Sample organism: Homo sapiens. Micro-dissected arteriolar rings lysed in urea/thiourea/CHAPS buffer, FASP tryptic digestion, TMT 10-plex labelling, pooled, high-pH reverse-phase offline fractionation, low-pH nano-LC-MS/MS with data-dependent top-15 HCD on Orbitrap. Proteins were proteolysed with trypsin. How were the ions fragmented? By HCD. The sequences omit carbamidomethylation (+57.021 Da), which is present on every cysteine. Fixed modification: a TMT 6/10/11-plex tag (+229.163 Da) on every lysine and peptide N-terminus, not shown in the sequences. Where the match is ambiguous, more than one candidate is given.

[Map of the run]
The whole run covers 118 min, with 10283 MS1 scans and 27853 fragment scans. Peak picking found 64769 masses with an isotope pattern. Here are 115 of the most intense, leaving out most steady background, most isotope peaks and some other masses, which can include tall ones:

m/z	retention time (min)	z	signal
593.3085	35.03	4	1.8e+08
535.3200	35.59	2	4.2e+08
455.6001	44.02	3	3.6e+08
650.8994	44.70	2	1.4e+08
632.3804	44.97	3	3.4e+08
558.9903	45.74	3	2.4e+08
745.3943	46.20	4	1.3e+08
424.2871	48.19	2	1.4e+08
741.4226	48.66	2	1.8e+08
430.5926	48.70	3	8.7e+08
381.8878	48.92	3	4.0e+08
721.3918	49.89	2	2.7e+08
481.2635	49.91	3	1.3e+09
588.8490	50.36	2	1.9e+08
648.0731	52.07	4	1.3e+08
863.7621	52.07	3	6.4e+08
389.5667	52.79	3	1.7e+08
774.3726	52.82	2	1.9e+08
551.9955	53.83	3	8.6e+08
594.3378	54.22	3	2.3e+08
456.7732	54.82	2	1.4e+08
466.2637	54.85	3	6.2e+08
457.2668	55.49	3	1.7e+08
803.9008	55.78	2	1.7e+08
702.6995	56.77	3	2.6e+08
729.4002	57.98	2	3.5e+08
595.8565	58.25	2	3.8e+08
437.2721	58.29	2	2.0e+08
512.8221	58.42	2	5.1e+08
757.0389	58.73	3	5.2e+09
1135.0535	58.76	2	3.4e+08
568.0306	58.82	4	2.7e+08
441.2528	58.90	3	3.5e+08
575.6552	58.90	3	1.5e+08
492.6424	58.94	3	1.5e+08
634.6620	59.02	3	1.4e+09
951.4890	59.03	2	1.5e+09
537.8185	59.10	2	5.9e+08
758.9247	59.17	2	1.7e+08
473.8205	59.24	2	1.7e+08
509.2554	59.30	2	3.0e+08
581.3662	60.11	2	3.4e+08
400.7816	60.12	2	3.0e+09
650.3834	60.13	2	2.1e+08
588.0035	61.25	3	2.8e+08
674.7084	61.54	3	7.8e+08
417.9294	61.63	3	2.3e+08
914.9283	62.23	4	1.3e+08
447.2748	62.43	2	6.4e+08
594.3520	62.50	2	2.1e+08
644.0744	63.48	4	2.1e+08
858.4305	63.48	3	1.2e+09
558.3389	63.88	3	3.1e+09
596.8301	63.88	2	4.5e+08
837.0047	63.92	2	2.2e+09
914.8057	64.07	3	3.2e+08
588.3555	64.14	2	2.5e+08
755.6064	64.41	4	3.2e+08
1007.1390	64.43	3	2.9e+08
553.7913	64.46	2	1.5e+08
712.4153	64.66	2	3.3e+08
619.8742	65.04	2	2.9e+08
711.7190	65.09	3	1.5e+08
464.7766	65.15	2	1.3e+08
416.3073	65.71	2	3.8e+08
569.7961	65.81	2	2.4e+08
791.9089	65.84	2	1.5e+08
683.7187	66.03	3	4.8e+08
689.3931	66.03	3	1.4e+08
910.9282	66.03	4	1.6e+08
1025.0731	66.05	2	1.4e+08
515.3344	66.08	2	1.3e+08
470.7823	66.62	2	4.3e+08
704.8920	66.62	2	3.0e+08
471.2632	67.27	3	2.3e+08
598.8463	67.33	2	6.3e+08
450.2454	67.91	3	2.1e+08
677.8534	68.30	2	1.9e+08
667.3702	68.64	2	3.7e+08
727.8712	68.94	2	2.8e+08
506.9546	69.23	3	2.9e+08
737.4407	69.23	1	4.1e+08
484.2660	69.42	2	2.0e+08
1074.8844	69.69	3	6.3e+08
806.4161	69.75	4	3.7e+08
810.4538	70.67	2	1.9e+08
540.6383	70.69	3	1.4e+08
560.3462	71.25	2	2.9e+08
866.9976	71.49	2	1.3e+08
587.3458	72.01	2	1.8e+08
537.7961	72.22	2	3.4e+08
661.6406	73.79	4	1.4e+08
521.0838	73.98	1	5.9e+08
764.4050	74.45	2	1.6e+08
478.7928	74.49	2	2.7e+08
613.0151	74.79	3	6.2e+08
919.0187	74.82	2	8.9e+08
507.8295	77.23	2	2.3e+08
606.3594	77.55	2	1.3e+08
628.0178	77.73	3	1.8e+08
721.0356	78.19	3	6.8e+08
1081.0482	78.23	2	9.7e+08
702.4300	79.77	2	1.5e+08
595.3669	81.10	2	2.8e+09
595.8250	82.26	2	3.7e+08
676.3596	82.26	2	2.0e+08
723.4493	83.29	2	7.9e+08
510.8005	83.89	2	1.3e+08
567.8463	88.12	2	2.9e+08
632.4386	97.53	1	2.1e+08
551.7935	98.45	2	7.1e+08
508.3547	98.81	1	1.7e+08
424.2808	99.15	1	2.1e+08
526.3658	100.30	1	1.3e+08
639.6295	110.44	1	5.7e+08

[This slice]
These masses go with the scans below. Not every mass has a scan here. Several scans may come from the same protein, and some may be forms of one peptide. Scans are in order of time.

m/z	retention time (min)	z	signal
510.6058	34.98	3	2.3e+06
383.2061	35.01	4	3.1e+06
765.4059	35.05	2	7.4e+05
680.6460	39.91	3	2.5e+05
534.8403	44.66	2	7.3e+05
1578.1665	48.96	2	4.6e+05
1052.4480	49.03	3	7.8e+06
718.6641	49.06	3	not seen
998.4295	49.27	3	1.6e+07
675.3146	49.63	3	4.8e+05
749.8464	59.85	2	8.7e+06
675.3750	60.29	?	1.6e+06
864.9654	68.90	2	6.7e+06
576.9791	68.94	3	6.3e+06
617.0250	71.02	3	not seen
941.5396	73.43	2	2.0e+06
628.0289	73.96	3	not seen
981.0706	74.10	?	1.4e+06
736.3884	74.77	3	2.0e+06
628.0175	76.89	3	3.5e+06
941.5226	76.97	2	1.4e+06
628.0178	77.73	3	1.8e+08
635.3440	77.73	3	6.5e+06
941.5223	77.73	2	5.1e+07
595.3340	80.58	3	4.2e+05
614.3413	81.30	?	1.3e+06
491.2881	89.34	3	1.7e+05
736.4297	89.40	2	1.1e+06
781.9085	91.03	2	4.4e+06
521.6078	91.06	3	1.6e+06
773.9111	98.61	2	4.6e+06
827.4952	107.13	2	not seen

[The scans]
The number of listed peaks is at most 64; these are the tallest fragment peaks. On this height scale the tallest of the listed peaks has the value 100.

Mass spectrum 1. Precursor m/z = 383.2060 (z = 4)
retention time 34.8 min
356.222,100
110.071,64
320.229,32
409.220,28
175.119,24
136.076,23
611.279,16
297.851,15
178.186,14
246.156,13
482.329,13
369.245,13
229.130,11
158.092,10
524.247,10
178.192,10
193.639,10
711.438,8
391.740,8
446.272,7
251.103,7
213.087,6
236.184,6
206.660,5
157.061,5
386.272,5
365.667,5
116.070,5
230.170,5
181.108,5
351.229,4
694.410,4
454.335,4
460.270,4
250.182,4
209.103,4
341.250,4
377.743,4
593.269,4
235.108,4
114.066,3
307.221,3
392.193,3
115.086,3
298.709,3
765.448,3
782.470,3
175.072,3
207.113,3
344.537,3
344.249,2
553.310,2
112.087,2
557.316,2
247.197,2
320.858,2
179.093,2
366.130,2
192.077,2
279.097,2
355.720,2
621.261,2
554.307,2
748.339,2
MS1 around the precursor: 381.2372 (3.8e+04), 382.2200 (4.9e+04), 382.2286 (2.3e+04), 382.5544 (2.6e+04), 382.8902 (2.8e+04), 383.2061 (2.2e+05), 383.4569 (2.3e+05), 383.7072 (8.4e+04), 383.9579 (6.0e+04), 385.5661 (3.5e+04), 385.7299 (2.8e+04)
Identified fragments: 175.119 = y1 +R, 246.156 = y2 +A, 409.220 = y3 +Y, 524.247 = y4 +D, 611.279 = y5 +S, 748.339 = y6 +H, 386.272 = b1 +R, 193.639 = b1^2, 250.182 = b2^2 +L, 298.709 = b3^2 +P, 711.438 = b4 +D, 356.222 = b4^2, 782.470 = b5 +A, 391.740 = b5^2, 460.270 = b6^2 +H, 158.092 = y1-NH3, 229.130 = y2-NH3, 392.193 = y3-NH3, 593.269 = y5-H2O, 365.667 = y6-H2O^2, 482.329 = b2-NH3, 694.410 = b4-NH3, 765.448 = b5-NH3, 181.108 = int(AH-CO), 207.113 = int(YA-CO), 209.103 = int(AH), 213.087 = int(PD), 235.108 = int(YA), 251.103 = int(DY-CO), 279.097 = int(DY), 366.130 = int(SDY), 110.071 = immonium H, 112.087 = immonium R-NH3, 136.076 = immonium Y, 230.170 = whole tag
Top candidate: RLPDAHSDYAR [confident]
Protein: RNA-binding protein 14 (RBM14, Q96PK6)

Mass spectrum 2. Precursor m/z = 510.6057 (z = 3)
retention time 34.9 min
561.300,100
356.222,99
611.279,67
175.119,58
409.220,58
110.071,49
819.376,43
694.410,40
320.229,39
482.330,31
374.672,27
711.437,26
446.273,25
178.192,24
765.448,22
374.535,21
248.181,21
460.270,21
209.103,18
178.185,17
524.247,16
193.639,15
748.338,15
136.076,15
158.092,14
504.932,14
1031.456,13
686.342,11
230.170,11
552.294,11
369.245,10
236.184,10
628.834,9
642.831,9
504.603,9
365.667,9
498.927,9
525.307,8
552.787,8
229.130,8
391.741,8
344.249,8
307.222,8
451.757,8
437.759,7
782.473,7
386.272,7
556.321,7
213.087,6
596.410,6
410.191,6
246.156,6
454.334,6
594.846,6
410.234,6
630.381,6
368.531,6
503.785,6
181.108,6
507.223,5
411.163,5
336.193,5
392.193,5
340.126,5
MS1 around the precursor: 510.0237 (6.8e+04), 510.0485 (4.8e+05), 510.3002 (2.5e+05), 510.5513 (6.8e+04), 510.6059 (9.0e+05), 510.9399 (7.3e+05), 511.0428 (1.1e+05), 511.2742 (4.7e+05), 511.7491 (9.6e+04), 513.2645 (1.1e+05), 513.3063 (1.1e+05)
The same neutral mass as scan 1, at another charge and at about the same time. Recurring here: that scan's b5^2, b6^2, y1, y2, y3, y4, y5 and y6.
Identified fragments: 175.119 = y1 +R, 246.156 = y2 +A, 409.220 = y3 +Y, 524.247 = y4 +D, 611.279 = y5 +S, 748.338 = y6 +H, 374.672 = y6^2, 819.376 = y7 +A, 410.191 = y7^2, 1031.456 = y9 +PD, 386.272 = b1 +R, 193.639 = b1^2, 596.410 = b3 +LP, 711.437 = b4 +D, 356.222 = b4^2, 782.473 = b5 +A, 391.741 = b5^2, 460.270 = b6^2 +H, 503.785 = b7^2 +S, 561.300 = b8^2 +D, 642.831 = b9^2 +Y, 158.092 = y1-NH3, 229.130 = y2-NH3, 392.193 = y3-NH3, 507.223 = y4-NH3, 365.667 = y6-H2O^2, 482.330 = b2-NH3, 694.410 = b4-NH3, 765.448 = b5-NH3, 451.757 = b6-NH3^2, 552.294 = b8-H2O^2, 552.787 = b8-NH3^2, 504.603 = p-H2O^3, 504.932 = p-NH3^3, 181.108 = int(AH-CO), 209.103 = int(AH), 213.087 = int(PD), 340.126 = int(HSD), 411.163 = int(DAHS), 110.071 = immonium H, 136.076 = immonium Y, 230.170 = whole tag
Top candidate: RLPDAHSDYAR [confident]
Protein: RNA-binding protein 14 (RBM14, Q96PK6)

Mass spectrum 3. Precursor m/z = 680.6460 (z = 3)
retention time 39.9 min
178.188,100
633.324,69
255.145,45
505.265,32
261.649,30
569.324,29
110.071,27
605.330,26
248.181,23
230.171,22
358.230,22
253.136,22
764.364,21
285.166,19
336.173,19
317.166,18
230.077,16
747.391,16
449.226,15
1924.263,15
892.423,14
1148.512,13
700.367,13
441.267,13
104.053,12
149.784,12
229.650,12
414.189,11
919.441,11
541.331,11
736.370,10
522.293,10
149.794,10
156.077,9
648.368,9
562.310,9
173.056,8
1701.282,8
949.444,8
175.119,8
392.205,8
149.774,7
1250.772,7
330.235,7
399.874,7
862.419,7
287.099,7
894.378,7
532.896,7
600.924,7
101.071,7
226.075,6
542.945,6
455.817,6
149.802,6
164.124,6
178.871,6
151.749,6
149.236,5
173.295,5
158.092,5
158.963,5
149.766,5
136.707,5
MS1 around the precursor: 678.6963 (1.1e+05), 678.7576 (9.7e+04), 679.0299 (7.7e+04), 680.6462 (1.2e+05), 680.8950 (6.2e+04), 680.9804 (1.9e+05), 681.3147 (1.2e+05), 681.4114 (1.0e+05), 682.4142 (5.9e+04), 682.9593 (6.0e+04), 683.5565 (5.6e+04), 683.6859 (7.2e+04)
Identified fragments: 255.145 = y2 +HV, 392.205 = y3 +H, 449.226 = y4 +G, 562.310 = y5 +L, 747.391 = y8 +GGA, 862.419 = y9 +D, 919.441 = y10 +G, 1148.512 = y13 +GGD, 358.230 = b1 +Q, 505.265 = b2 +M(+15.99), 633.324 = b3 +Q, 764.364 = b4 +M, 892.423 = b5 +Q, 949.444 = b6 +G, 441.267 = b2-CH4SO, 569.324 = b3-CH4SO, 700.367 = b4-CH4SO, 330.235 = a1, 605.330 = a3, 736.370 = a4, 230.077 = int(GGD), 287.099 = int(GGDG), 101.071 = immonium Q, 104.053 = immonium M, 110.071 = immonium H, 230.171 = whole tag
Top candidate: QM(+15.99)QMQGGDGDGGALGHHV [confident]
Protein: Septin-2 (SEPTIN2, Q15019)

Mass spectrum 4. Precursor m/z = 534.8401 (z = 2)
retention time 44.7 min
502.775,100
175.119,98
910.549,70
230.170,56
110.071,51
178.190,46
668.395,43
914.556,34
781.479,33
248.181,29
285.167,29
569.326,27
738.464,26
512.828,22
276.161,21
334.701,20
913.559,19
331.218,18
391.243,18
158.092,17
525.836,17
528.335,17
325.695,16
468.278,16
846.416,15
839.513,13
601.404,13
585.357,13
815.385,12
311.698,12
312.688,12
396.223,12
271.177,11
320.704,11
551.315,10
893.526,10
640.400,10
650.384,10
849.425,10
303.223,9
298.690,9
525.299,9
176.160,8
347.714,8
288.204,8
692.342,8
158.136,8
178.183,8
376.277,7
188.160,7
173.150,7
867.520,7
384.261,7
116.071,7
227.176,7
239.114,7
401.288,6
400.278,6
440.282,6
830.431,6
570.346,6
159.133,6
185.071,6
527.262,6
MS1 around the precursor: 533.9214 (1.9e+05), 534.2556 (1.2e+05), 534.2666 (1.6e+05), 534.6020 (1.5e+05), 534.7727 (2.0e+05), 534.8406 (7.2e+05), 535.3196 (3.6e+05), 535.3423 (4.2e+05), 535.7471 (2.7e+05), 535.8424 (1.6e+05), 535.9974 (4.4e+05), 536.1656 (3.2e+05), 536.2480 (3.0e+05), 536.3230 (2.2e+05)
Identified fragments: 175.119 = y1 +R, 288.204 = y2 +L, 401.288 = y3 +L, 601.404 = y5 +TV, 738.464 = y6 +H, 331.218 = b1 +T, 468.278 = b2 +H, 569.326 = b3 +T, 668.395 = b4 +V, 334.701 = b4^2, 781.479 = b5 +L, 391.243 = b5^2, 158.092 = y1-NH3, 271.177 = y2-NH3, 384.261 = y3-NH3, 551.315 = b3-H2O, 650.384 = b4-H2O, 325.695 = b4-H2O^2, 303.223 = a1, 440.282 = a2, 640.400 = a4, 525.836 = p-H2O^2, 227.176 = int(LL), 239.114 = int(HT), 110.071 = immonium H, 230.170 = whole tag
Top candidate: THTVLLR [confident]
Protein: Thrombospondin-3 (THBS3, P49746)

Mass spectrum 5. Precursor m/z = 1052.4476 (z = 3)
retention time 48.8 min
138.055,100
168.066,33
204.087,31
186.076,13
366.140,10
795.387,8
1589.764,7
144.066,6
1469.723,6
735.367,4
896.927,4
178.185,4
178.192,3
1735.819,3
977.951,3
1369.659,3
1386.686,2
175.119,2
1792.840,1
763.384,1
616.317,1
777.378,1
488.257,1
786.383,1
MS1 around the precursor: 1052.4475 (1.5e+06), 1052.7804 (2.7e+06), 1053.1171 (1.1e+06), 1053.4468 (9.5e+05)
Identified fragments: 175.119 = y1 +R, 488.257 = b2 +EE, 616.317 = b3 +Q, 763.384 = b4 +F, 138.055 = oxonium HexNAc fragment, 144.066 = oxonium HexNAc fragment, 168.066 = oxonium HexNAc-2H2O, 186.076 = oxonium HexNAc-H2O, 204.087 = oxonium HexNAc, 366.140 = oxonium HexHexNAc, 795.387 = Y1^2, 896.927 = Y2^2, 977.951 = Y3^2, 1386.686 = Y0, 1589.764 = Y1, 1735.819 = Y1+Fuc, 1792.840 = Y2
Top candidate: EEQFN(+1768.64)STFR [fairly confident]
Protein: Immunoglobulin heavy constant gamma 2 (IGHG2, P01859)

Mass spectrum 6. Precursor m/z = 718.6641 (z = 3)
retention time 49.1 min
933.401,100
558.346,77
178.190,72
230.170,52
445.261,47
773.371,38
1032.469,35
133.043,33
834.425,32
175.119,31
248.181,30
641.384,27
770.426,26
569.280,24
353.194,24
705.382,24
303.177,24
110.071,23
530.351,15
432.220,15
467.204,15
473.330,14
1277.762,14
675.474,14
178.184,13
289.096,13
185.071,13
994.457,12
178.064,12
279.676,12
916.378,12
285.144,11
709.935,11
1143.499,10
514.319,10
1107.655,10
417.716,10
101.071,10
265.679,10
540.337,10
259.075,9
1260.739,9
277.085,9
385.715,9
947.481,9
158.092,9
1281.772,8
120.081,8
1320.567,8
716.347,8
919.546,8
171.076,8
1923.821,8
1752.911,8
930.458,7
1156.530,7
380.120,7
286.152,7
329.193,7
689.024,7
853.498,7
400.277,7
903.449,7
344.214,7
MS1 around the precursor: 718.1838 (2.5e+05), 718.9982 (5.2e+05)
Identified fragments: 175.119 = y1 +R, 303.177 = y2 +Q, 432.220 = y3 +E, 569.280 = y4 +H, 285.144 = y4^2, 716.347 = y5 +F, 773.371 = y6 +G, 933.401 = y7 +C, 467.204 = y7^2, 1032.469 = y8 +V, 1320.567 = y10 +CQ, 344.214 = b1 +N, 445.261 = b2 +T, 558.346 = b3 +I, 705.382 = b4 +M(+15.99), 834.425 = b5 +E, 994.457 = b6 +C, 158.092 = y1-NH3, 286.152 = y2-NH3, 916.378 = y7-NH3, 1143.499 = y9-NH3, 540.337 = b3-H2O, 641.384 = b4-CH4SO, 770.426 = b5-CH4SO, 930.458 = b6-CH4SO, 530.351 = a3, 259.075 = int(M(+15.99)E-H2O), 277.085 = int(M(+15.99)E), 289.096 = int(CQ), 101.071 = immonium Q, 110.071 = immonium H, 120.081 = immonium F, 133.043 = immonium C(cam), 230.170 = whole tag
Top candidate: NTIM(+15.99)ECQVCGFHEQR [confident]
Protein: Thrombospondin-3 (THBS3, P49746)

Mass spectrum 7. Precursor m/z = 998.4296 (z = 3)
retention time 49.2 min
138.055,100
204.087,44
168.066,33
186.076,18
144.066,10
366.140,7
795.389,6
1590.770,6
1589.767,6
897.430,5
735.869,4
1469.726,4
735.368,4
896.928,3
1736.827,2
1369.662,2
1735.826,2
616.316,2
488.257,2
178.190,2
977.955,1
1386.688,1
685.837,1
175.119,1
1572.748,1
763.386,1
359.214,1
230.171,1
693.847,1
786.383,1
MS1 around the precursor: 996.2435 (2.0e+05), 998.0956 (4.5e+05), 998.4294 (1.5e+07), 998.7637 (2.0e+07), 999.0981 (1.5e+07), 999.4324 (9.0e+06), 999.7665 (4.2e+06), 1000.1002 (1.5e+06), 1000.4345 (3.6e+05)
Identified fragments: 175.119 = y1 +R, 359.214 = b1 +E, 488.257 = b2 +E, 616.316 = b3 +Q, 763.386 = b4 +F, 138.055 = oxonium HexNAc fragment, 144.066 = oxonium HexNAc fragment, 168.066 = oxonium HexNAc-2H2O, 186.076 = oxonium HexNAc-H2O, 204.087 = oxonium HexNAc, 366.140 = oxonium HexHexNAc, 693.847 = Y0^2, 795.389 = Y1^2, 896.928 = Y2^2, 977.955 = Y3^2, 1386.688 = Y0, 1589.767 = Y1, 1735.826 = Y1+Fuc, 230.171 = whole tag, 897.430 = Y2^2 isotope, 1590.770 = Y1 isotope, 1736.827 = Y1+Fuc isotope
Top candidate: EEQFN(+1606.59)STFR [fairly confident]
Protein: Immunoglobulin heavy constant gamma 2 (IGHG2, P01859)

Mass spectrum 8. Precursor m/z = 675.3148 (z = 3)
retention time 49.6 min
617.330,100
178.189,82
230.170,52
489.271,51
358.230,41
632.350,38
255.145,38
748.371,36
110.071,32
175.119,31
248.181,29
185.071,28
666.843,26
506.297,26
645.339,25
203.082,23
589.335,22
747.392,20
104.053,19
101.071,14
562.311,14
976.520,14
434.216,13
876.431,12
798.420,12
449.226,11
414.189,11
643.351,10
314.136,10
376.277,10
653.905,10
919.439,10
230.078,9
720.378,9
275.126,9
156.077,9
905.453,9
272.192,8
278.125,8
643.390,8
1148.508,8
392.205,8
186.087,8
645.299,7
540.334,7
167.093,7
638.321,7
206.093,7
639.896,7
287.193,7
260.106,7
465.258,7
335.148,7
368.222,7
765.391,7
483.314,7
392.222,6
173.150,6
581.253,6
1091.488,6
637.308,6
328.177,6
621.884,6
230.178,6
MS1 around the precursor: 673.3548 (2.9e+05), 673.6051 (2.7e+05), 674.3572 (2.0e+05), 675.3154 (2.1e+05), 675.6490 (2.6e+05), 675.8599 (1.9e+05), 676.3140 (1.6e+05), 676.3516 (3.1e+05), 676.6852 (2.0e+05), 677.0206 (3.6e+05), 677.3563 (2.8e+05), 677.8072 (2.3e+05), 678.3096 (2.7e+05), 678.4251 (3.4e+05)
Compared with scan 3, the neutral mass is about 15.99 Da lighter. The peaks in common include that scan's b1, y2, y3, y4, y5, y8, y10 and y13. Moved by the same mass: scan 3's b2 to 489.271, b3 to 617.330, b4 to 748.371, b5 to 876.431.
Identified fragments: 255.145 = y2 +HV, 392.205 = y3 +H, 449.226 = y4 +G, 562.311 = y5 +L, 747.392 = y8 +GGA, 919.439 = y10 +GD, 1091.488 = y12 +GD, 1148.508 = y13 +G, 358.230 = b1 +Q, 489.271 = b2 +M, 617.330 = b3 +Q, 748.371 = b4 +M, 876.431 = b5 +Q, 589.335 = a3, 720.378 = a4, 186.087 = int(GGA), 230.078 = int(GGD), 101.071 = immonium Q, 104.053 = immonium M, 110.071 = immonium H, 230.170 = whole tag
Top candidate: QMQMQGGDGDGGALGHHV [confident]
Protein: Septin-2 (SEPTIN2, Q15019)

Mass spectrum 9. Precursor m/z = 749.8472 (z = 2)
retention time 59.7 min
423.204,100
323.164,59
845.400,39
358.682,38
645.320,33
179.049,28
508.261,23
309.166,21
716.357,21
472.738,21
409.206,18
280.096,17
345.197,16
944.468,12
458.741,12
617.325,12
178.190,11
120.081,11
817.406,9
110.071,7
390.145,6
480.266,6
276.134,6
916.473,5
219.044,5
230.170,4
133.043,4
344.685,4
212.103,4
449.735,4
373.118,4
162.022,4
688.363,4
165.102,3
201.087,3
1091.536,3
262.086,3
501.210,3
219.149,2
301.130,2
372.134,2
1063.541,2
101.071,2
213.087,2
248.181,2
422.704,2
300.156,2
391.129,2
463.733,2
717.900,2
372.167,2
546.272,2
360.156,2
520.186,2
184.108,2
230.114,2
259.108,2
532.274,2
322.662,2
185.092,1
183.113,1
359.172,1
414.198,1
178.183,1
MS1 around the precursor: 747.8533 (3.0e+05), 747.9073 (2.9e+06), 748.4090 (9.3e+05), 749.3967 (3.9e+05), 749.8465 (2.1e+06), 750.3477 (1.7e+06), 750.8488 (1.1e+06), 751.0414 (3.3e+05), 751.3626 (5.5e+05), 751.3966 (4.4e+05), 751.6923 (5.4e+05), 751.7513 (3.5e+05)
Identified fragments: 179.049 = y1 +C, 280.096 = y2 +T, 345.197 = b1 +D, 508.261 = b2 +Y, 645.320 = b3 +H, 716.357 = b4 +A, 845.400 = b5 +E, 423.204 = b5^2, 944.468 = b6 +V, 472.738 = b6^2, 1091.536 = b7 +F, 546.272 = b7^2, 262.086 = y2-H2O, 390.145 = y3-H2O, 391.129 = y3-NH3, 414.198 = b5-H2O^2, 463.733 = b6-H2O^2, 480.266 = a2, 617.325 = a3, 688.363 = a4, 817.406 = a5, 916.473 = a6, 1063.541 = a7, 201.087 = int(AE), 212.103 = int(QT-H2O), 230.114 = int(QT), 276.134 = int(FQ), 300.156 = int(AEV), 301.130 = int(YH), 372.167 = int(YHA), 501.210 = int(YHAE), 101.071 = immonium Q, 110.071 = immonium H, 120.081 = immonium F, 133.043 = immonium C(cam), 230.170 = whole tag
Top candidate: DYHAEVFQTC [confident]
Protein: Enoyl-CoA hydratase domain-containing protein 3, mitochondrial (ECHDC3, Q96DC8)

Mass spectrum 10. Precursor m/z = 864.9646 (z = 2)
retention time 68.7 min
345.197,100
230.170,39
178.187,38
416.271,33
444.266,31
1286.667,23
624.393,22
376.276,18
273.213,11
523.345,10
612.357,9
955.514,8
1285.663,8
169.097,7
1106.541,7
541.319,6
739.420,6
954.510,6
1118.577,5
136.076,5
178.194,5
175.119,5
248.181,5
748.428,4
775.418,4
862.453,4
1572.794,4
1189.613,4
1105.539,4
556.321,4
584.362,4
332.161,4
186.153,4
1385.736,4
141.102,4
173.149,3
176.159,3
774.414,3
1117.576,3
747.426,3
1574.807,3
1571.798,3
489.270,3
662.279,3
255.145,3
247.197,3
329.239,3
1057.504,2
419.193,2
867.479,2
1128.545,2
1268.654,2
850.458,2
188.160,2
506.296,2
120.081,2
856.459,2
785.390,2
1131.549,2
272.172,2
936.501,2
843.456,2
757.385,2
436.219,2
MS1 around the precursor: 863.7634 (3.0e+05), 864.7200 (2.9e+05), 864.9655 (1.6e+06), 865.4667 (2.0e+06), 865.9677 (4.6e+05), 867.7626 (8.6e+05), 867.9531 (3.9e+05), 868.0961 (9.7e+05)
Identified fragments: 376.276 = y1 +K, 523.345 = y2 +F, 624.393 = y3 +T, 739.420 = y4 +D, 867.479 = y5 +Q, 954.510 = y6 +S, 1117.576 = y7 +Y, 1285.663 = y9 +PA, 345.197 = b1 +D, 444.266 = b2 +V, 541.319 = b3 +P, 612.357 = b4 +A, 775.418 = b5 +Y, 862.453 = b6 +S, 1105.539 = b8 +QD, 850.458 = y5-NH3, 936.501 = y6-H2O, 416.271 = a2, 584.362 = a4, 747.426 = a5, 856.459 = p-NH3^2, 141.102 = int(PA-CO), 169.097 = int(PA), 332.161 = int(PAY), 419.193 = int(PAYS), 662.279 = int(PAYSQD), 120.081 = immonium F, 136.076 = immonium Y, 230.170 = whole tag
Top candidate: DVPAYSQDTFK [confident]
Protein: Dolichyl-diphosphooligosaccharide--protein glycosyltransferase subunit 1 (RPN1, P04843)

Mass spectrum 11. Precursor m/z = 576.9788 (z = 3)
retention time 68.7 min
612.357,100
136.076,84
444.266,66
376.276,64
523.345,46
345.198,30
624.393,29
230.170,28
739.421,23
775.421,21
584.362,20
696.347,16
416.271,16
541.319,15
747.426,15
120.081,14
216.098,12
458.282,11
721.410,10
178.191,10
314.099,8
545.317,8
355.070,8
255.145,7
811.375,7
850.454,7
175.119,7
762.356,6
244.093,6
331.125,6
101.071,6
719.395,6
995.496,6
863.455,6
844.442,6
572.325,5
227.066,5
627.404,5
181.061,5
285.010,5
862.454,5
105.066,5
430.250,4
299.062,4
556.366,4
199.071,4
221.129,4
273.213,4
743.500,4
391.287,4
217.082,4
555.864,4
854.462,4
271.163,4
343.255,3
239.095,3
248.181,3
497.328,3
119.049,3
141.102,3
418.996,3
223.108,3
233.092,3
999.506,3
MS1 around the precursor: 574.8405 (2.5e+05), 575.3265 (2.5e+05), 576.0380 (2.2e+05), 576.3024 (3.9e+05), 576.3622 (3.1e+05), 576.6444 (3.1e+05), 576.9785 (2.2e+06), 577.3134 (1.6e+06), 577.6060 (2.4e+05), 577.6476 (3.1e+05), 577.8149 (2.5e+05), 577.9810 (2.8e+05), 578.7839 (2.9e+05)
The same neutral mass as scan 10, in a different charge state and at about the same time. Shared peaks include that scan's b3, b4, b5, b6, y1, y2, y3 and y4.
Identified fragments: 376.276 = y1 +K, 523.345 = y2 +F, 624.393 = y3 +T, 739.421 = y4 +D, 345.198 = b1 +D, 444.266 = b2 +V, 541.319 = b3 +P, 612.357 = b4 +A, 775.421 = b5 +Y, 862.454 = b6 +S, 721.410 = y4-H2O, 850.454 = y5-NH3, 844.442 = b6-H2O, 416.271 = a2, 584.362 = a4, 747.426 = a5, 199.071 = int(DT-H2O), 216.098 = int(SQ), 217.082 = int(DT), 244.093 = int(QD), 331.125 = int(SQD), 101.071 = immonium Q, 120.081 = immonium F, 136.076 = immonium Y, 230.170 = whole tag
Top candidate: DVPAYSQDTFK [confident]
Protein: Dolichyl-diphosphooligosaccharide--protein glycosyltransferase subunit 1 (RPN1, P04843)

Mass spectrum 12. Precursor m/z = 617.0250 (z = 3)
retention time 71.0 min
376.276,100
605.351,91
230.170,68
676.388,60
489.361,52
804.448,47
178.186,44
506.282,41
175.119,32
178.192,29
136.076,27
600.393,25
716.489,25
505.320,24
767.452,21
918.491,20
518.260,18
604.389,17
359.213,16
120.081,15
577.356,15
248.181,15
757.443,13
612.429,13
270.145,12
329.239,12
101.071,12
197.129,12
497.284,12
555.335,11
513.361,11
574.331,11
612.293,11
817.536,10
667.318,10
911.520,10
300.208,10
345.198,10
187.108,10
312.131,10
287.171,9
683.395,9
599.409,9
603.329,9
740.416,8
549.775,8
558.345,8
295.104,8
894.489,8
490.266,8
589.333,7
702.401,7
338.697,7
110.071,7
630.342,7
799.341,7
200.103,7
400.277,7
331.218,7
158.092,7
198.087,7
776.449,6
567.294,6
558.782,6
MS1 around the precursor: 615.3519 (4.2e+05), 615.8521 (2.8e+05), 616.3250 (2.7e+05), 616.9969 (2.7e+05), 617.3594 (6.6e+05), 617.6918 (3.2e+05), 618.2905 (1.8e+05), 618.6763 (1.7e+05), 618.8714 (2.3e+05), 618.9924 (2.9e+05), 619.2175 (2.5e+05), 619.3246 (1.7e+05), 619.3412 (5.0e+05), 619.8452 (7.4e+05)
Identified fragments: 376.276 = y1 +K, 489.361 = y2 +I, 716.489 = y4 +VQ, 817.536 = y5 +T, 359.213 = b1 +E, 506.282 = b2 +F, 605.351 = b3 +V, 676.388 = b4 +A, 804.448 = b5 +Q, 918.491 = b6 +N, 599.409 = y3-H2O, 600.393 = y3-NH3, 331.218 = a1, 577.356 = a3, 776.449 = a5, 200.103 = int(AQ), 101.071 = immonium Q, 120.081 = immonium F, 230.170 = whole tag
Top candidate: EFVAQNNTVQIK [confident]
Protein: Protein VAC14 homolog (VAC14, Q08AM6)

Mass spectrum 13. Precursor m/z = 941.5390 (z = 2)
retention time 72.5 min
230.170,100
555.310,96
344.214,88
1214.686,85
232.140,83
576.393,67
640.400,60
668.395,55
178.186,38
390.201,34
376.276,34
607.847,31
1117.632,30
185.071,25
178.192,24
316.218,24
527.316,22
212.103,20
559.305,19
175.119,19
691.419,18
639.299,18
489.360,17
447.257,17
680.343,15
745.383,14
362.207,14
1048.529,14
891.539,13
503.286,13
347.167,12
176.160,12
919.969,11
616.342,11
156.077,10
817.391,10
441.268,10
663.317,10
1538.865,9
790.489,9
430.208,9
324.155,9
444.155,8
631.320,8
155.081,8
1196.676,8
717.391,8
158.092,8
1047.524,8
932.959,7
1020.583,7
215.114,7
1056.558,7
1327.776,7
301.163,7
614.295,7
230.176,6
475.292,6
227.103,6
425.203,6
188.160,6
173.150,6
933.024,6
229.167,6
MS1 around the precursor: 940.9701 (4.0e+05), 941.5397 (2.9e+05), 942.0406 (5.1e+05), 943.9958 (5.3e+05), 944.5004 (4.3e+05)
Identified fragments: 376.276 = y1 +K, 489.360 = y2 +L, 576.393 = y3 +S, 691.419 = y4 +D, 790.489 = y5 +V, 891.539 = y6 +T, 1020.583 = y7 +E, 1117.632 = y8 +P, 1214.686 = y9 +P, 607.847 = y9^2, 1327.776 = y10 +L, 1538.865 = y12 +PN, 344.214 = b1 +N, 441.268 = b2 +P, 555.310 = b3 +N, 668.395 = b4 +L, 1196.676 = y9-H2O, 316.218 = a1, 527.316 = a3, 640.400 = a4, 933.024 = p-NH3^2, 212.103 = int(PN), 227.103 = int(PE), 324.155 = int(PPE), 425.203 = int(PPET), 639.299 = int(PPETVD), 230.170 = whole tag
Top candidate: NPNLPPETVDSLK [confident]
Protein: Apolipoprotein D (APOD, P05090)

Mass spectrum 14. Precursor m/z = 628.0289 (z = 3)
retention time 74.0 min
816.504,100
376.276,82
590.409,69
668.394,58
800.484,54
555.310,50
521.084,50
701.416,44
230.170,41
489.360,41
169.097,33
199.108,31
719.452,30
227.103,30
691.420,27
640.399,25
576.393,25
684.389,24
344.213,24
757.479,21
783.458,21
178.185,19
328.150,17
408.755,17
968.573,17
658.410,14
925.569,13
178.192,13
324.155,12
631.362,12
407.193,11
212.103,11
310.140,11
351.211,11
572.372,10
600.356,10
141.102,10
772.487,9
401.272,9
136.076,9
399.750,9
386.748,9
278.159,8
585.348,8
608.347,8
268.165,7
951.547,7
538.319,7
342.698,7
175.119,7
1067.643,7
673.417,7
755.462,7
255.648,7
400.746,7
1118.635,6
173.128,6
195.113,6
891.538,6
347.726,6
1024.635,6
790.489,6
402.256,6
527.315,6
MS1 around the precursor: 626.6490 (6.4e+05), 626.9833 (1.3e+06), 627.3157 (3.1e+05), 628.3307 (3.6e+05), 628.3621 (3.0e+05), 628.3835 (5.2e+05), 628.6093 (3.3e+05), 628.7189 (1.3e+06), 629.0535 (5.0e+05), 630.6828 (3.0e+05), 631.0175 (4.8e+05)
The same neutral mass as scan 13, at another charge. Recurring here: scan 13's b3, b4, y1, y2, y3, y4, y5 and y6.
Identified fragments: 376.276 = y1 +K, 489.360 = y2 +L, 576.393 = y3 +S, 691.420 = y4 +D, 790.489 = y5 +V, 891.538 = y6 +T, 344.213 = b1 +N, 555.310 = b3 +PN, 668.394 = b4 +L, 527.315 = a3, 640.399 = a4, 310.140 = int(PET-H2O), 324.155 = int(PPE), 328.150 = int(PET), 230.170 = whole tag
Top candidate: NPNLPPETVDSLK [confident]
Protein: Apolipoprotein D (APOD, P05090)

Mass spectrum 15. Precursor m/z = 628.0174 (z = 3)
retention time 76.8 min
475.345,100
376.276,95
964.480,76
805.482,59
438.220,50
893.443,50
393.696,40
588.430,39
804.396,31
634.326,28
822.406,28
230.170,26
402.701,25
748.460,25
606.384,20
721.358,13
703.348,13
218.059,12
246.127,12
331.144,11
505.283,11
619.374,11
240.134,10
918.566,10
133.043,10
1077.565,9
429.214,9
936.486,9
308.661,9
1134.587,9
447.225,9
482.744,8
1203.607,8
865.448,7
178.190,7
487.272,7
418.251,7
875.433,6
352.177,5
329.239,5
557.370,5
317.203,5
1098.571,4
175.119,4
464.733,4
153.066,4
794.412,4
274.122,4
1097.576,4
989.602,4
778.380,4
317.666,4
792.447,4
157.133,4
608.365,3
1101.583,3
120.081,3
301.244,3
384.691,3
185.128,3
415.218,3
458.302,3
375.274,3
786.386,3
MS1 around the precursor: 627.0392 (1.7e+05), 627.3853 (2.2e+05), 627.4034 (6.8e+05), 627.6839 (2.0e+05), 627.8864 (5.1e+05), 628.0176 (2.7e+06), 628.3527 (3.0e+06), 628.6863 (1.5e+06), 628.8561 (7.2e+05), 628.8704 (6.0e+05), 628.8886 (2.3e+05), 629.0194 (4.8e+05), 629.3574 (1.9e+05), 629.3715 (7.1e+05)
Identified fragments: 376.276 = y1 +K, 475.345 = y2 +V, 588.430 = y3 +L, 748.460 = y4 +C, 805.482 = y5 +G, 918.566 = y6 +L, 989.602 = y7 +A, 317.203 = b1 +S, 418.251 = b2 +T, 505.283 = b3 +S, 634.326 = b4 +E, 721.358 = b5 +S, 822.406 = b6 +T, 893.443 = b7 +A, 964.480 = b8 +A, 1077.565 = b9 +L, 1134.587 = b10 +G, 487.272 = b3-H2O, 703.348 = b5-H2O, 804.396 = b6-H2O, 875.433 = b7-H2O, 794.412 = a6, 865.448 = a7, 936.486 = a8, 157.133 = int(AL-CO), 185.128 = int(AL), 218.059 = int(GC), 246.127 = int(CL-CO), 274.122 = int(CL), 331.144 = int(LGC), 133.043 = immonium C(cam), 230.170 = whole tag
Top candidate: STSESTAALGCLVK [confident]
Protein: Immunoglobulin heavy constant gamma 2 (IGHG2, P01859) (or a close relative)

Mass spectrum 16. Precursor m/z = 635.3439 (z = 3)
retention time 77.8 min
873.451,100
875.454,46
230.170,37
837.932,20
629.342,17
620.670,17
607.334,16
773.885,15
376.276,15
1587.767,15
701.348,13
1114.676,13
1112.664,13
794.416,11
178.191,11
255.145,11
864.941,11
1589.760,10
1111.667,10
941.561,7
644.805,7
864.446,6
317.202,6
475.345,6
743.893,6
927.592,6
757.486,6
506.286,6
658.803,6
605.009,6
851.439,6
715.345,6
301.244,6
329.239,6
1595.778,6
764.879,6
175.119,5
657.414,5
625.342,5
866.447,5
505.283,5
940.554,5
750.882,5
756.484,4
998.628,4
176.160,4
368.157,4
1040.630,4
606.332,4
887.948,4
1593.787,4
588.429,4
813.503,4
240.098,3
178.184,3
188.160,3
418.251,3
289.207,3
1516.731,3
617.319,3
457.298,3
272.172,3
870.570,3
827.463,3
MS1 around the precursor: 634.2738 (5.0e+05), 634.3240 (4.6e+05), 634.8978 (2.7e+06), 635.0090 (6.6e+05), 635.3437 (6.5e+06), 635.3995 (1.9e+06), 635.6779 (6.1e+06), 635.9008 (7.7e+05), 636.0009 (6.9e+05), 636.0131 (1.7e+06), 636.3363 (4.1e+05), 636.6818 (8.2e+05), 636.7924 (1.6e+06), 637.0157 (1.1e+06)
Identified fragments: nothing assigned
Top candidate: unknown

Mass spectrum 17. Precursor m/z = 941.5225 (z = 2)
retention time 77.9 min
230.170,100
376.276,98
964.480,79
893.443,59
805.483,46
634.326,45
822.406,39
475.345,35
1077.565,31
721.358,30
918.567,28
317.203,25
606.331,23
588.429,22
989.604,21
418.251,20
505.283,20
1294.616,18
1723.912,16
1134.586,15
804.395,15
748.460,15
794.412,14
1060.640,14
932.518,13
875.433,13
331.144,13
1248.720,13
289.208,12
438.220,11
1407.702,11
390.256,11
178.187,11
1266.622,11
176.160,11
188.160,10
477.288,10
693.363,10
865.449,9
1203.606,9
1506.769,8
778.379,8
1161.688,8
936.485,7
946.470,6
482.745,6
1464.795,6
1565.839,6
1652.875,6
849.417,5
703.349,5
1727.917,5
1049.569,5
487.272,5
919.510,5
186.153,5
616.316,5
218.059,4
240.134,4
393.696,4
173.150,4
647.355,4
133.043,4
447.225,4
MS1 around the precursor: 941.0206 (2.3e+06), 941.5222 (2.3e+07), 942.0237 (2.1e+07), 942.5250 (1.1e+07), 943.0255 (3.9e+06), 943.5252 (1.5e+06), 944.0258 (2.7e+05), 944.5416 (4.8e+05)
The same neutral mass as scan 15, at another charge. Shared peaks include scan 15's b10, y1, y2, y3, y4, y5, y6 and y7.
Identified fragments: 376.276 = y1 +K, 475.345 = y2 +V, 588.429 = y3 +L, 748.460 = y4 +C, 805.483 = y5 +G, 918.567 = y6 +L, 989.604 = y7 +A, 1060.640 = y8 +A, 1161.688 = y9 +T, 1248.720 = y10 +S, 1464.795 = y12 +SE, 1565.839 = y13 +T, 317.203 = b1 +S, 418.251 = b2 +T, 505.283 = b3 +S, 634.326 = b4 +E, 721.358 = b5 +S, 822.406 = b6 +T, 893.443 = b7 +A, 964.480 = b8 +A, 1077.565 = b9 +L, 1134.586 = b10 +G, 1294.616 = b11 +C, 1407.702 = b12 +L, 1506.769 = b13 +V, 487.272 = b3-H2O, 616.316 = b4-H2O, 703.349 = b5-H2O, 804.395 = b6-H2O, 875.433 = b7-H2O, 946.470 = b8-H2O, 289.208 = a1, 390.256 = a2, 477.288 = a3, 606.331 = a4, 693.363 = a5, 794.412 = a6, 865.449 = a7, 936.485 = a8, 1049.569 = a9, 1266.622 = a11, 932.518 = p-H2O^2, 218.059 = int(GC), 331.144 = int(LGC), 133.043 = immonium C(cam), 230.170 = whole tag
Top candidate: STSESTAALGCLVK [confident]
Protein: Immunoglobulin heavy constant gamma 2 (IGHG2, P01859) (or a close relative)

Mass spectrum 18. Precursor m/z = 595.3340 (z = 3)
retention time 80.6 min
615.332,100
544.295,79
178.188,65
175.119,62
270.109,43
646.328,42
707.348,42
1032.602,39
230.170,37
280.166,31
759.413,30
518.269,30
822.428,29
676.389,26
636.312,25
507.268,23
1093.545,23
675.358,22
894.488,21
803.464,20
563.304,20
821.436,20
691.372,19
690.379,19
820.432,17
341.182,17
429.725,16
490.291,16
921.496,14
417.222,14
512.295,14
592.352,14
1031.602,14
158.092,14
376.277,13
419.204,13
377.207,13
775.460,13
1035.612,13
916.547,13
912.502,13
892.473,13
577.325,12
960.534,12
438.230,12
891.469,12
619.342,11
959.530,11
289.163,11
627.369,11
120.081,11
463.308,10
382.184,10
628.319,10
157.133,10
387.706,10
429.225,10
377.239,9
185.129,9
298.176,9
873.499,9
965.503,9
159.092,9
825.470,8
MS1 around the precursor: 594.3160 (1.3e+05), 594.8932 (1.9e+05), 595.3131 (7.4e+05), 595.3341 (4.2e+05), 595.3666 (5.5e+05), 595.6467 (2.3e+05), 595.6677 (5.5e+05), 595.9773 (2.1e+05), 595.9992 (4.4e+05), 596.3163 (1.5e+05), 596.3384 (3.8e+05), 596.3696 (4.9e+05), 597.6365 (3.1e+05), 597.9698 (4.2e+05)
Identified fragments: 175.119 = y1 +R, 289.163 = y3 +GG, 417.222 = y4 +Q, 518.269 = y5 +T, 646.328 = y6 +Q, 759.413 = y7 +L, 959.530 = y9 +SL, 544.295 = b3 +AQD, 615.332 = b4 +A, 825.470 = b6 +PL, 912.502 = b7 +S, 158.092 = y1-NH3, 628.319 = y6-H2O, 894.488 = b7-H2O, 280.166 = int(PLS-H2O), 298.176 = int(PLS), 230.170 = whole tag, 960.534 = y9 isotope
Top candidate: AQDAPLSLLQTQGGR [confident]
Protein: Nestin (NES, P48681)
Likely also present: FQNALLVR/2 at m/z 595.37, with 619.342 = b3, 690.379 = b4, 803.464 = b5, 916.547 = b6

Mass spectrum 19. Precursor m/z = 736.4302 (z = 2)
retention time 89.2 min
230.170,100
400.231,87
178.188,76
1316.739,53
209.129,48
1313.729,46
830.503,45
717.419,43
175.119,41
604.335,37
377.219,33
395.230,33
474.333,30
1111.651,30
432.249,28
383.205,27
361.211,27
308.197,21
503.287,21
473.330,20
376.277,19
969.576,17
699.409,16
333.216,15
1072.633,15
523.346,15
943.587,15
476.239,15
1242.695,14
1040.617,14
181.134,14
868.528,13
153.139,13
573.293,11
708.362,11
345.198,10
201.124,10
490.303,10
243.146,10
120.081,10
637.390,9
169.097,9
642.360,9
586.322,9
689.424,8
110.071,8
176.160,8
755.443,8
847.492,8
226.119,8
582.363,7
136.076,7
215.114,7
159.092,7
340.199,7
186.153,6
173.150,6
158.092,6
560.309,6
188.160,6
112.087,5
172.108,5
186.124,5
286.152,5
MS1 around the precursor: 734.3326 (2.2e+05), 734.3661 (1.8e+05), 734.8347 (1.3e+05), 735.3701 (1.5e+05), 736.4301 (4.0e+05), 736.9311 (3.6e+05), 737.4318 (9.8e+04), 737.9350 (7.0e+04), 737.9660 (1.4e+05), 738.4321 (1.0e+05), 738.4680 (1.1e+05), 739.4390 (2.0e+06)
Identified fragments: 175.119 = y1 +R, 400.231 = y4 +PAG, 642.360 = y6 +LE, 755.443 = y7 +I, 868.528 = y8 +L, 969.576 = y9 +T, 1040.617 = y10 +A, 1111.651 = y11 +A, 361.211 = b1 +M, 432.249 = b2 +A, 503.287 = b3 +A, 604.335 = b4 +T, 717.419 = b5 +L, 830.503 = b6 +I, 943.587 = b7 +L, 1072.633 = b8 +E, 158.092 = y1-NH3, 215.114 = y2-NH3, 286.152 = y3-NH3, 383.205 = y4-NH3, 586.322 = b4-H2O, 699.409 = b5-H2O, 333.216 = a1, 689.424 = a5, 169.097 = int(PA), 226.119 = int(PAG), 112.087 = immonium R-NH3, 230.170 = whole tag
Top candidate: MAATLILEPAGR [confident]
Protein: Acyl-coenzyme A thioesterase 1 (ACOT1, Q86TX2) (or a close relative)

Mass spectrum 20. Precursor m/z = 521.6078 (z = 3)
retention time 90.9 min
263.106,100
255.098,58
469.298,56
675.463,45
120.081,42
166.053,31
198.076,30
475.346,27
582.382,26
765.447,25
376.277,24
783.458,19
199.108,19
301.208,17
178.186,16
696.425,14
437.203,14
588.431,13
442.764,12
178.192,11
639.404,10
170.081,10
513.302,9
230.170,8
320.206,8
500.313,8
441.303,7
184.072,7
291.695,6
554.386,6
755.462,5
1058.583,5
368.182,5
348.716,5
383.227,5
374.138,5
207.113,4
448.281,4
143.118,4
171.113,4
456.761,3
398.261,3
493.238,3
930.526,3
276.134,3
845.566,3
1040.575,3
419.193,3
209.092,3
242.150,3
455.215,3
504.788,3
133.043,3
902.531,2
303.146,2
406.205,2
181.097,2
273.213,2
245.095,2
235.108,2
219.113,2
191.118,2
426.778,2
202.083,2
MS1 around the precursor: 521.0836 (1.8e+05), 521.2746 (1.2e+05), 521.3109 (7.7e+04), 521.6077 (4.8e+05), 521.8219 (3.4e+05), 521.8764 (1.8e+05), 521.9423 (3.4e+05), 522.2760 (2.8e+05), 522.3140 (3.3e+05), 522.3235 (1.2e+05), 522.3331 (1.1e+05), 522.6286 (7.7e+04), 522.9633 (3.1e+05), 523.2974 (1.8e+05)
Identified fragments: 166.053 = y1 +M(+15.99), 263.106 = y2 +P, 301.208 = b1 +A, 398.261 = b2 +P, 469.298 = b3 +A, 582.382 = b4 +L, 639.404 = b5 +G, 696.425 = b6 +G, 783.458 = b7 +S, 930.526 = b8 +F, 1058.583 = b10 +AG, 199.108 = y2-CH4SO, 245.095 = y2-H2O, 374.138 = y3-H2O, 765.447 = b7-H2O, 1040.575 = b10-H2O, 273.213 = a1, 441.303 = a3, 554.386 = a4, 755.462 = a7, 902.531 = a8, 143.118 = int(LG-CO), 171.113 = int(LG), 184.072 = int(GGS-H2O), 191.118 = int(FA-CO), 202.083 = int(GGS), 207.113 = int(SF-CO), 219.113 = int(FA), 235.108 = int(SF), 242.150 = int(ALG), 276.134 = int(FAG), 120.081 = immonium F, 230.170 = whole tag
Top candidate: APALGGSFAGLEPM(+15.99) [fairly confident]
Protein: Acyl-coenzyme A thioesterase 1 (ACOT1, Q86TX2) (or a close relative)

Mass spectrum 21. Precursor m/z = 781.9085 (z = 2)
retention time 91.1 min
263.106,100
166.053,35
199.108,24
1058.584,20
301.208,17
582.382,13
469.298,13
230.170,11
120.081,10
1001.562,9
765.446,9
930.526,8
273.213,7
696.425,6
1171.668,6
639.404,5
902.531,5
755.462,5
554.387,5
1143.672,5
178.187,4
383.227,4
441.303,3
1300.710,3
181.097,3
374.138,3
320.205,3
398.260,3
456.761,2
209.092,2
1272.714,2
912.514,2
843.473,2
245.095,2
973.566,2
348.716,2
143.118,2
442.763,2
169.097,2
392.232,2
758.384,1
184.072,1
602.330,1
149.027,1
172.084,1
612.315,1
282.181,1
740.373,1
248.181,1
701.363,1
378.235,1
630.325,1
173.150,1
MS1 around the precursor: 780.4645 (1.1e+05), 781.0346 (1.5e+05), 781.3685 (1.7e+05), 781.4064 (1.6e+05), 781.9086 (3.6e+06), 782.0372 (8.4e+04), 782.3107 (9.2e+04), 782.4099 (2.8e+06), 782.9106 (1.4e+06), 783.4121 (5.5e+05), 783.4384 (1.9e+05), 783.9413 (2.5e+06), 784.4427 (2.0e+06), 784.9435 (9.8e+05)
Same neutral mass as scan 20, in a different charge state and at about the same time. Recurring here: that scan's b3, b4, b5, b6, b8, b10, y1 and y2.
Identified fragments: 166.053 = y1 +M(+15.99), 263.106 = y2 +P, 301.208 = b1 +A, 398.260 = b2 +P, 469.298 = b3 +A, 582.382 = b4 +L, 639.404 = b5 +G, 696.425 = b6 +G, 930.526 = b8 +SF, 1001.562 = b9 +A, 1058.584 = b10 +G, 1171.668 = b11 +L, 1300.710 = b12 +E, 199.108 = y2-CH4SO, 245.095 = y2-H2O, 374.138 = y3-H2O, 765.446 = b7-H2O, 912.514 = b8-H2O, 273.213 = a1, 441.303 = a3, 554.387 = a4, 902.531 = a8, 973.566 = a9, 1143.672 = a11, 1272.714 = a12, 169.097 = int(PA), 282.181 = int(PAL), 120.081 = immonium F, 230.170 = whole tag
Top candidate: APALGGSFAGLEPM(+15.99) [fairly confident]; else APALGGSFAGLEP(+15.99)M [doubtful]
These differ only in where the modification sits.
Protein: Acyl-coenzyme A thioesterase 1 (ACOT1, Q86TX2) (or a close relative)

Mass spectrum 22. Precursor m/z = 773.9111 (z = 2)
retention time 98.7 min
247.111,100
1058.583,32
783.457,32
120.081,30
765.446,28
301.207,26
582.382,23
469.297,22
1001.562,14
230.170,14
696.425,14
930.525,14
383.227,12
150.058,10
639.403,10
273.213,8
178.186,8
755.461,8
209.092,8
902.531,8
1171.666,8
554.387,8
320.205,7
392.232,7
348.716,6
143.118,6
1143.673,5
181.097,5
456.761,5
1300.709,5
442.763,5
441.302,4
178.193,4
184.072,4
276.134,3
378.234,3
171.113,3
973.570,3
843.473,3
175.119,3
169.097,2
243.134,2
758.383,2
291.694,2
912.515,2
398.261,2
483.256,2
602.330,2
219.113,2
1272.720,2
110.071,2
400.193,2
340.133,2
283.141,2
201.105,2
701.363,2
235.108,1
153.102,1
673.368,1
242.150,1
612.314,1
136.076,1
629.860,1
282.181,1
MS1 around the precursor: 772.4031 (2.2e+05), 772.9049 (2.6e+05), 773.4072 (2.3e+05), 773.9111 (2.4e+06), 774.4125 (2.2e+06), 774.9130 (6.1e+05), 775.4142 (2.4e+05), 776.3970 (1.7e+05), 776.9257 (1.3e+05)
Against scan 20, this peptide measures about 15.99 Da lighter. Shared peaks include scan 20's b2, b3, b4, b5, b6, b7, b8 and b10. Moved by the same mass: that scan's y1 to 150.058, y2 to 247.111.
Identified fragments: 150.058 = y1 +M, 247.111 = y2 +P, 301.207 = b1 +A, 398.261 = b2 +P, 469.297 = b3 +A, 582.382 = b4 +L, 639.403 = b5 +G, 696.425 = b6 +G, 783.457 = b7 +S, 930.525 = b8 +F, 1001.562 = b9 +A, 1058.583 = b10 +G, 1171.666 = b11 +L, 1300.709 = b12 +E, 765.446 = b7-H2O, 912.515 = b8-H2O, 273.213 = a1, 441.302 = a3, 554.387 = a4, 755.461 = a7, 902.531 = a8, 973.570 = a9, 1143.673 = a11, 1272.720 = a12, 143.118 = int(LG-CO), 169.097 = int(PA), 171.113 = int(LG), 219.113 = int(FA), 235.108 = int(SF), 242.150 = int(ALG), 243.134 = int(LE), 276.134 = int(FAG), 282.181 = int(PAL), 483.256 = int(PALGGS), 120.081 = immonium F, 230.170 = whole tag
Top candidate: APALGGSFAGLEPM [confident]
Protein: Acyl-coenzyme A thioesterase 1 (ACOT1, Q86TX2) (or a close relative)

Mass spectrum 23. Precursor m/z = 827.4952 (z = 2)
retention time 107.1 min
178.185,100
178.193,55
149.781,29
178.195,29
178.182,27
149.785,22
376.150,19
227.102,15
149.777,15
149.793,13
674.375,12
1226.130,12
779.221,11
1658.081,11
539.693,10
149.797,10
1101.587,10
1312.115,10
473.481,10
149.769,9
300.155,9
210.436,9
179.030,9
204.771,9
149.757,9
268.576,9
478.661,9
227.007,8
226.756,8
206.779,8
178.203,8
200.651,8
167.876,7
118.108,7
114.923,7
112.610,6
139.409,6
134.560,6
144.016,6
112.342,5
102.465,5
Identified fragments: nothing assigned
Top candidate: no confident match

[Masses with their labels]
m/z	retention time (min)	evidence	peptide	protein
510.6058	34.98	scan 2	RLPDAHSDYAR	RBM14
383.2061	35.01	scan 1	RLPDAHSDYAR	RBM14
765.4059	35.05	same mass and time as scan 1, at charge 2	RLPDAHSDYAR	RBM14
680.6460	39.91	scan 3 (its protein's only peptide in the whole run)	QM(+15.99)QMQGGDGDGGALGHHV	SEPTIN2 (rests on one peptide)
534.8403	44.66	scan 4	THTVLLR	THBS3
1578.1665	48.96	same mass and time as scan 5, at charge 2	EEQFN(+1768.64)STFR	IGHG2
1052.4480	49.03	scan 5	EEQFN(+1768.64)STFR	IGHG2
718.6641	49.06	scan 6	NTIM(+15.99)ECQVCGFHEQR	THBS3
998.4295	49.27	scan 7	EEQFN(+1606.59)STFR	IGHG2
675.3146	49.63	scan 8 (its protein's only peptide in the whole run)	QMQMQGGDGDGGALGHHV	SEPTIN2 (rests on one peptide)
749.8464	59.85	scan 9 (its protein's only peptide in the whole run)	DYHAEVFQTC	ECHDC3 (rests on one peptide)
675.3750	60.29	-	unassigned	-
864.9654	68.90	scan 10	DVPAYSQDTFK	RPN1
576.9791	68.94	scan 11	DVPAYSQDTFK	RPN1
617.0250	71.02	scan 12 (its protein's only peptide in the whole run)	EFVAQNNTVQIK	VAC14 (rests on one peptide)
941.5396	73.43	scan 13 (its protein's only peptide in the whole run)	NPNLPPETVDSLK	APOD (rests on one peptide)
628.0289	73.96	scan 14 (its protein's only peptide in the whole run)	NPNLPPETVDSLK	APOD (rests on one peptide)
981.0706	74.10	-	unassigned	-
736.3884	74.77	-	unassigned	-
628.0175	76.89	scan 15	STSESTAALGCLVK	IGHG2 (or a close relative)
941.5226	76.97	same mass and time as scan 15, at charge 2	STSESTAALGCLVK	IGHG2 (or a close relative)
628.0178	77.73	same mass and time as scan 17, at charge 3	STSESTAALGCLVK	IGHG2 (or a close relative)
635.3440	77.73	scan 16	unassigned	-
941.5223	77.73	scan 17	STSESTAALGCLVK	IGHG2 (or a close relative)
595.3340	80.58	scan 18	AQDAPLSLLQTQGGR	NES
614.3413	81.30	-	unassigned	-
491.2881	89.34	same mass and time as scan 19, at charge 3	MAATLILEPAGR	ACOT1 (or a close relative)
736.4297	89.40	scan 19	MAATLILEPAGR	ACOT1 (or a close relative)
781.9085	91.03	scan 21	APALGGSFAGLEPM(+15.99) (site uncertain)	ACOT1 (or a close relative)
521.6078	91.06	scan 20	APALGGSFAGLEPM(+15.99)	ACOT1 (or a close relative)
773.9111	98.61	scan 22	APALGGSFAGLEPM	ACOT1 (or a close relative)
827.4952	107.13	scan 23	unassigned	-

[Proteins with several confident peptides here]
- Scans 4 and 6: 2 peptides of Thrombospondin-3 (THBS3, P49746). These scans cover residues 122-128 and 261-275 of its 956 residues.
- Scans 5, 7, 15 and 17: 2 peptides of Immunoglobulin heavy constant gamma 2 (IGHG2, P01859). These scans cover residues 17-30 and 172-180 of its 395 residues. 1 of the peptides could also come from a close relative.
- Scans 19, 20, 21 and 22: 2 peptides of Acyl-coenzyme A thioesterase 1 (ACOT1, Q86TX2). These scans cover residues 1-12 and 65-78 of its 421 residues. Each could also come from a close relative.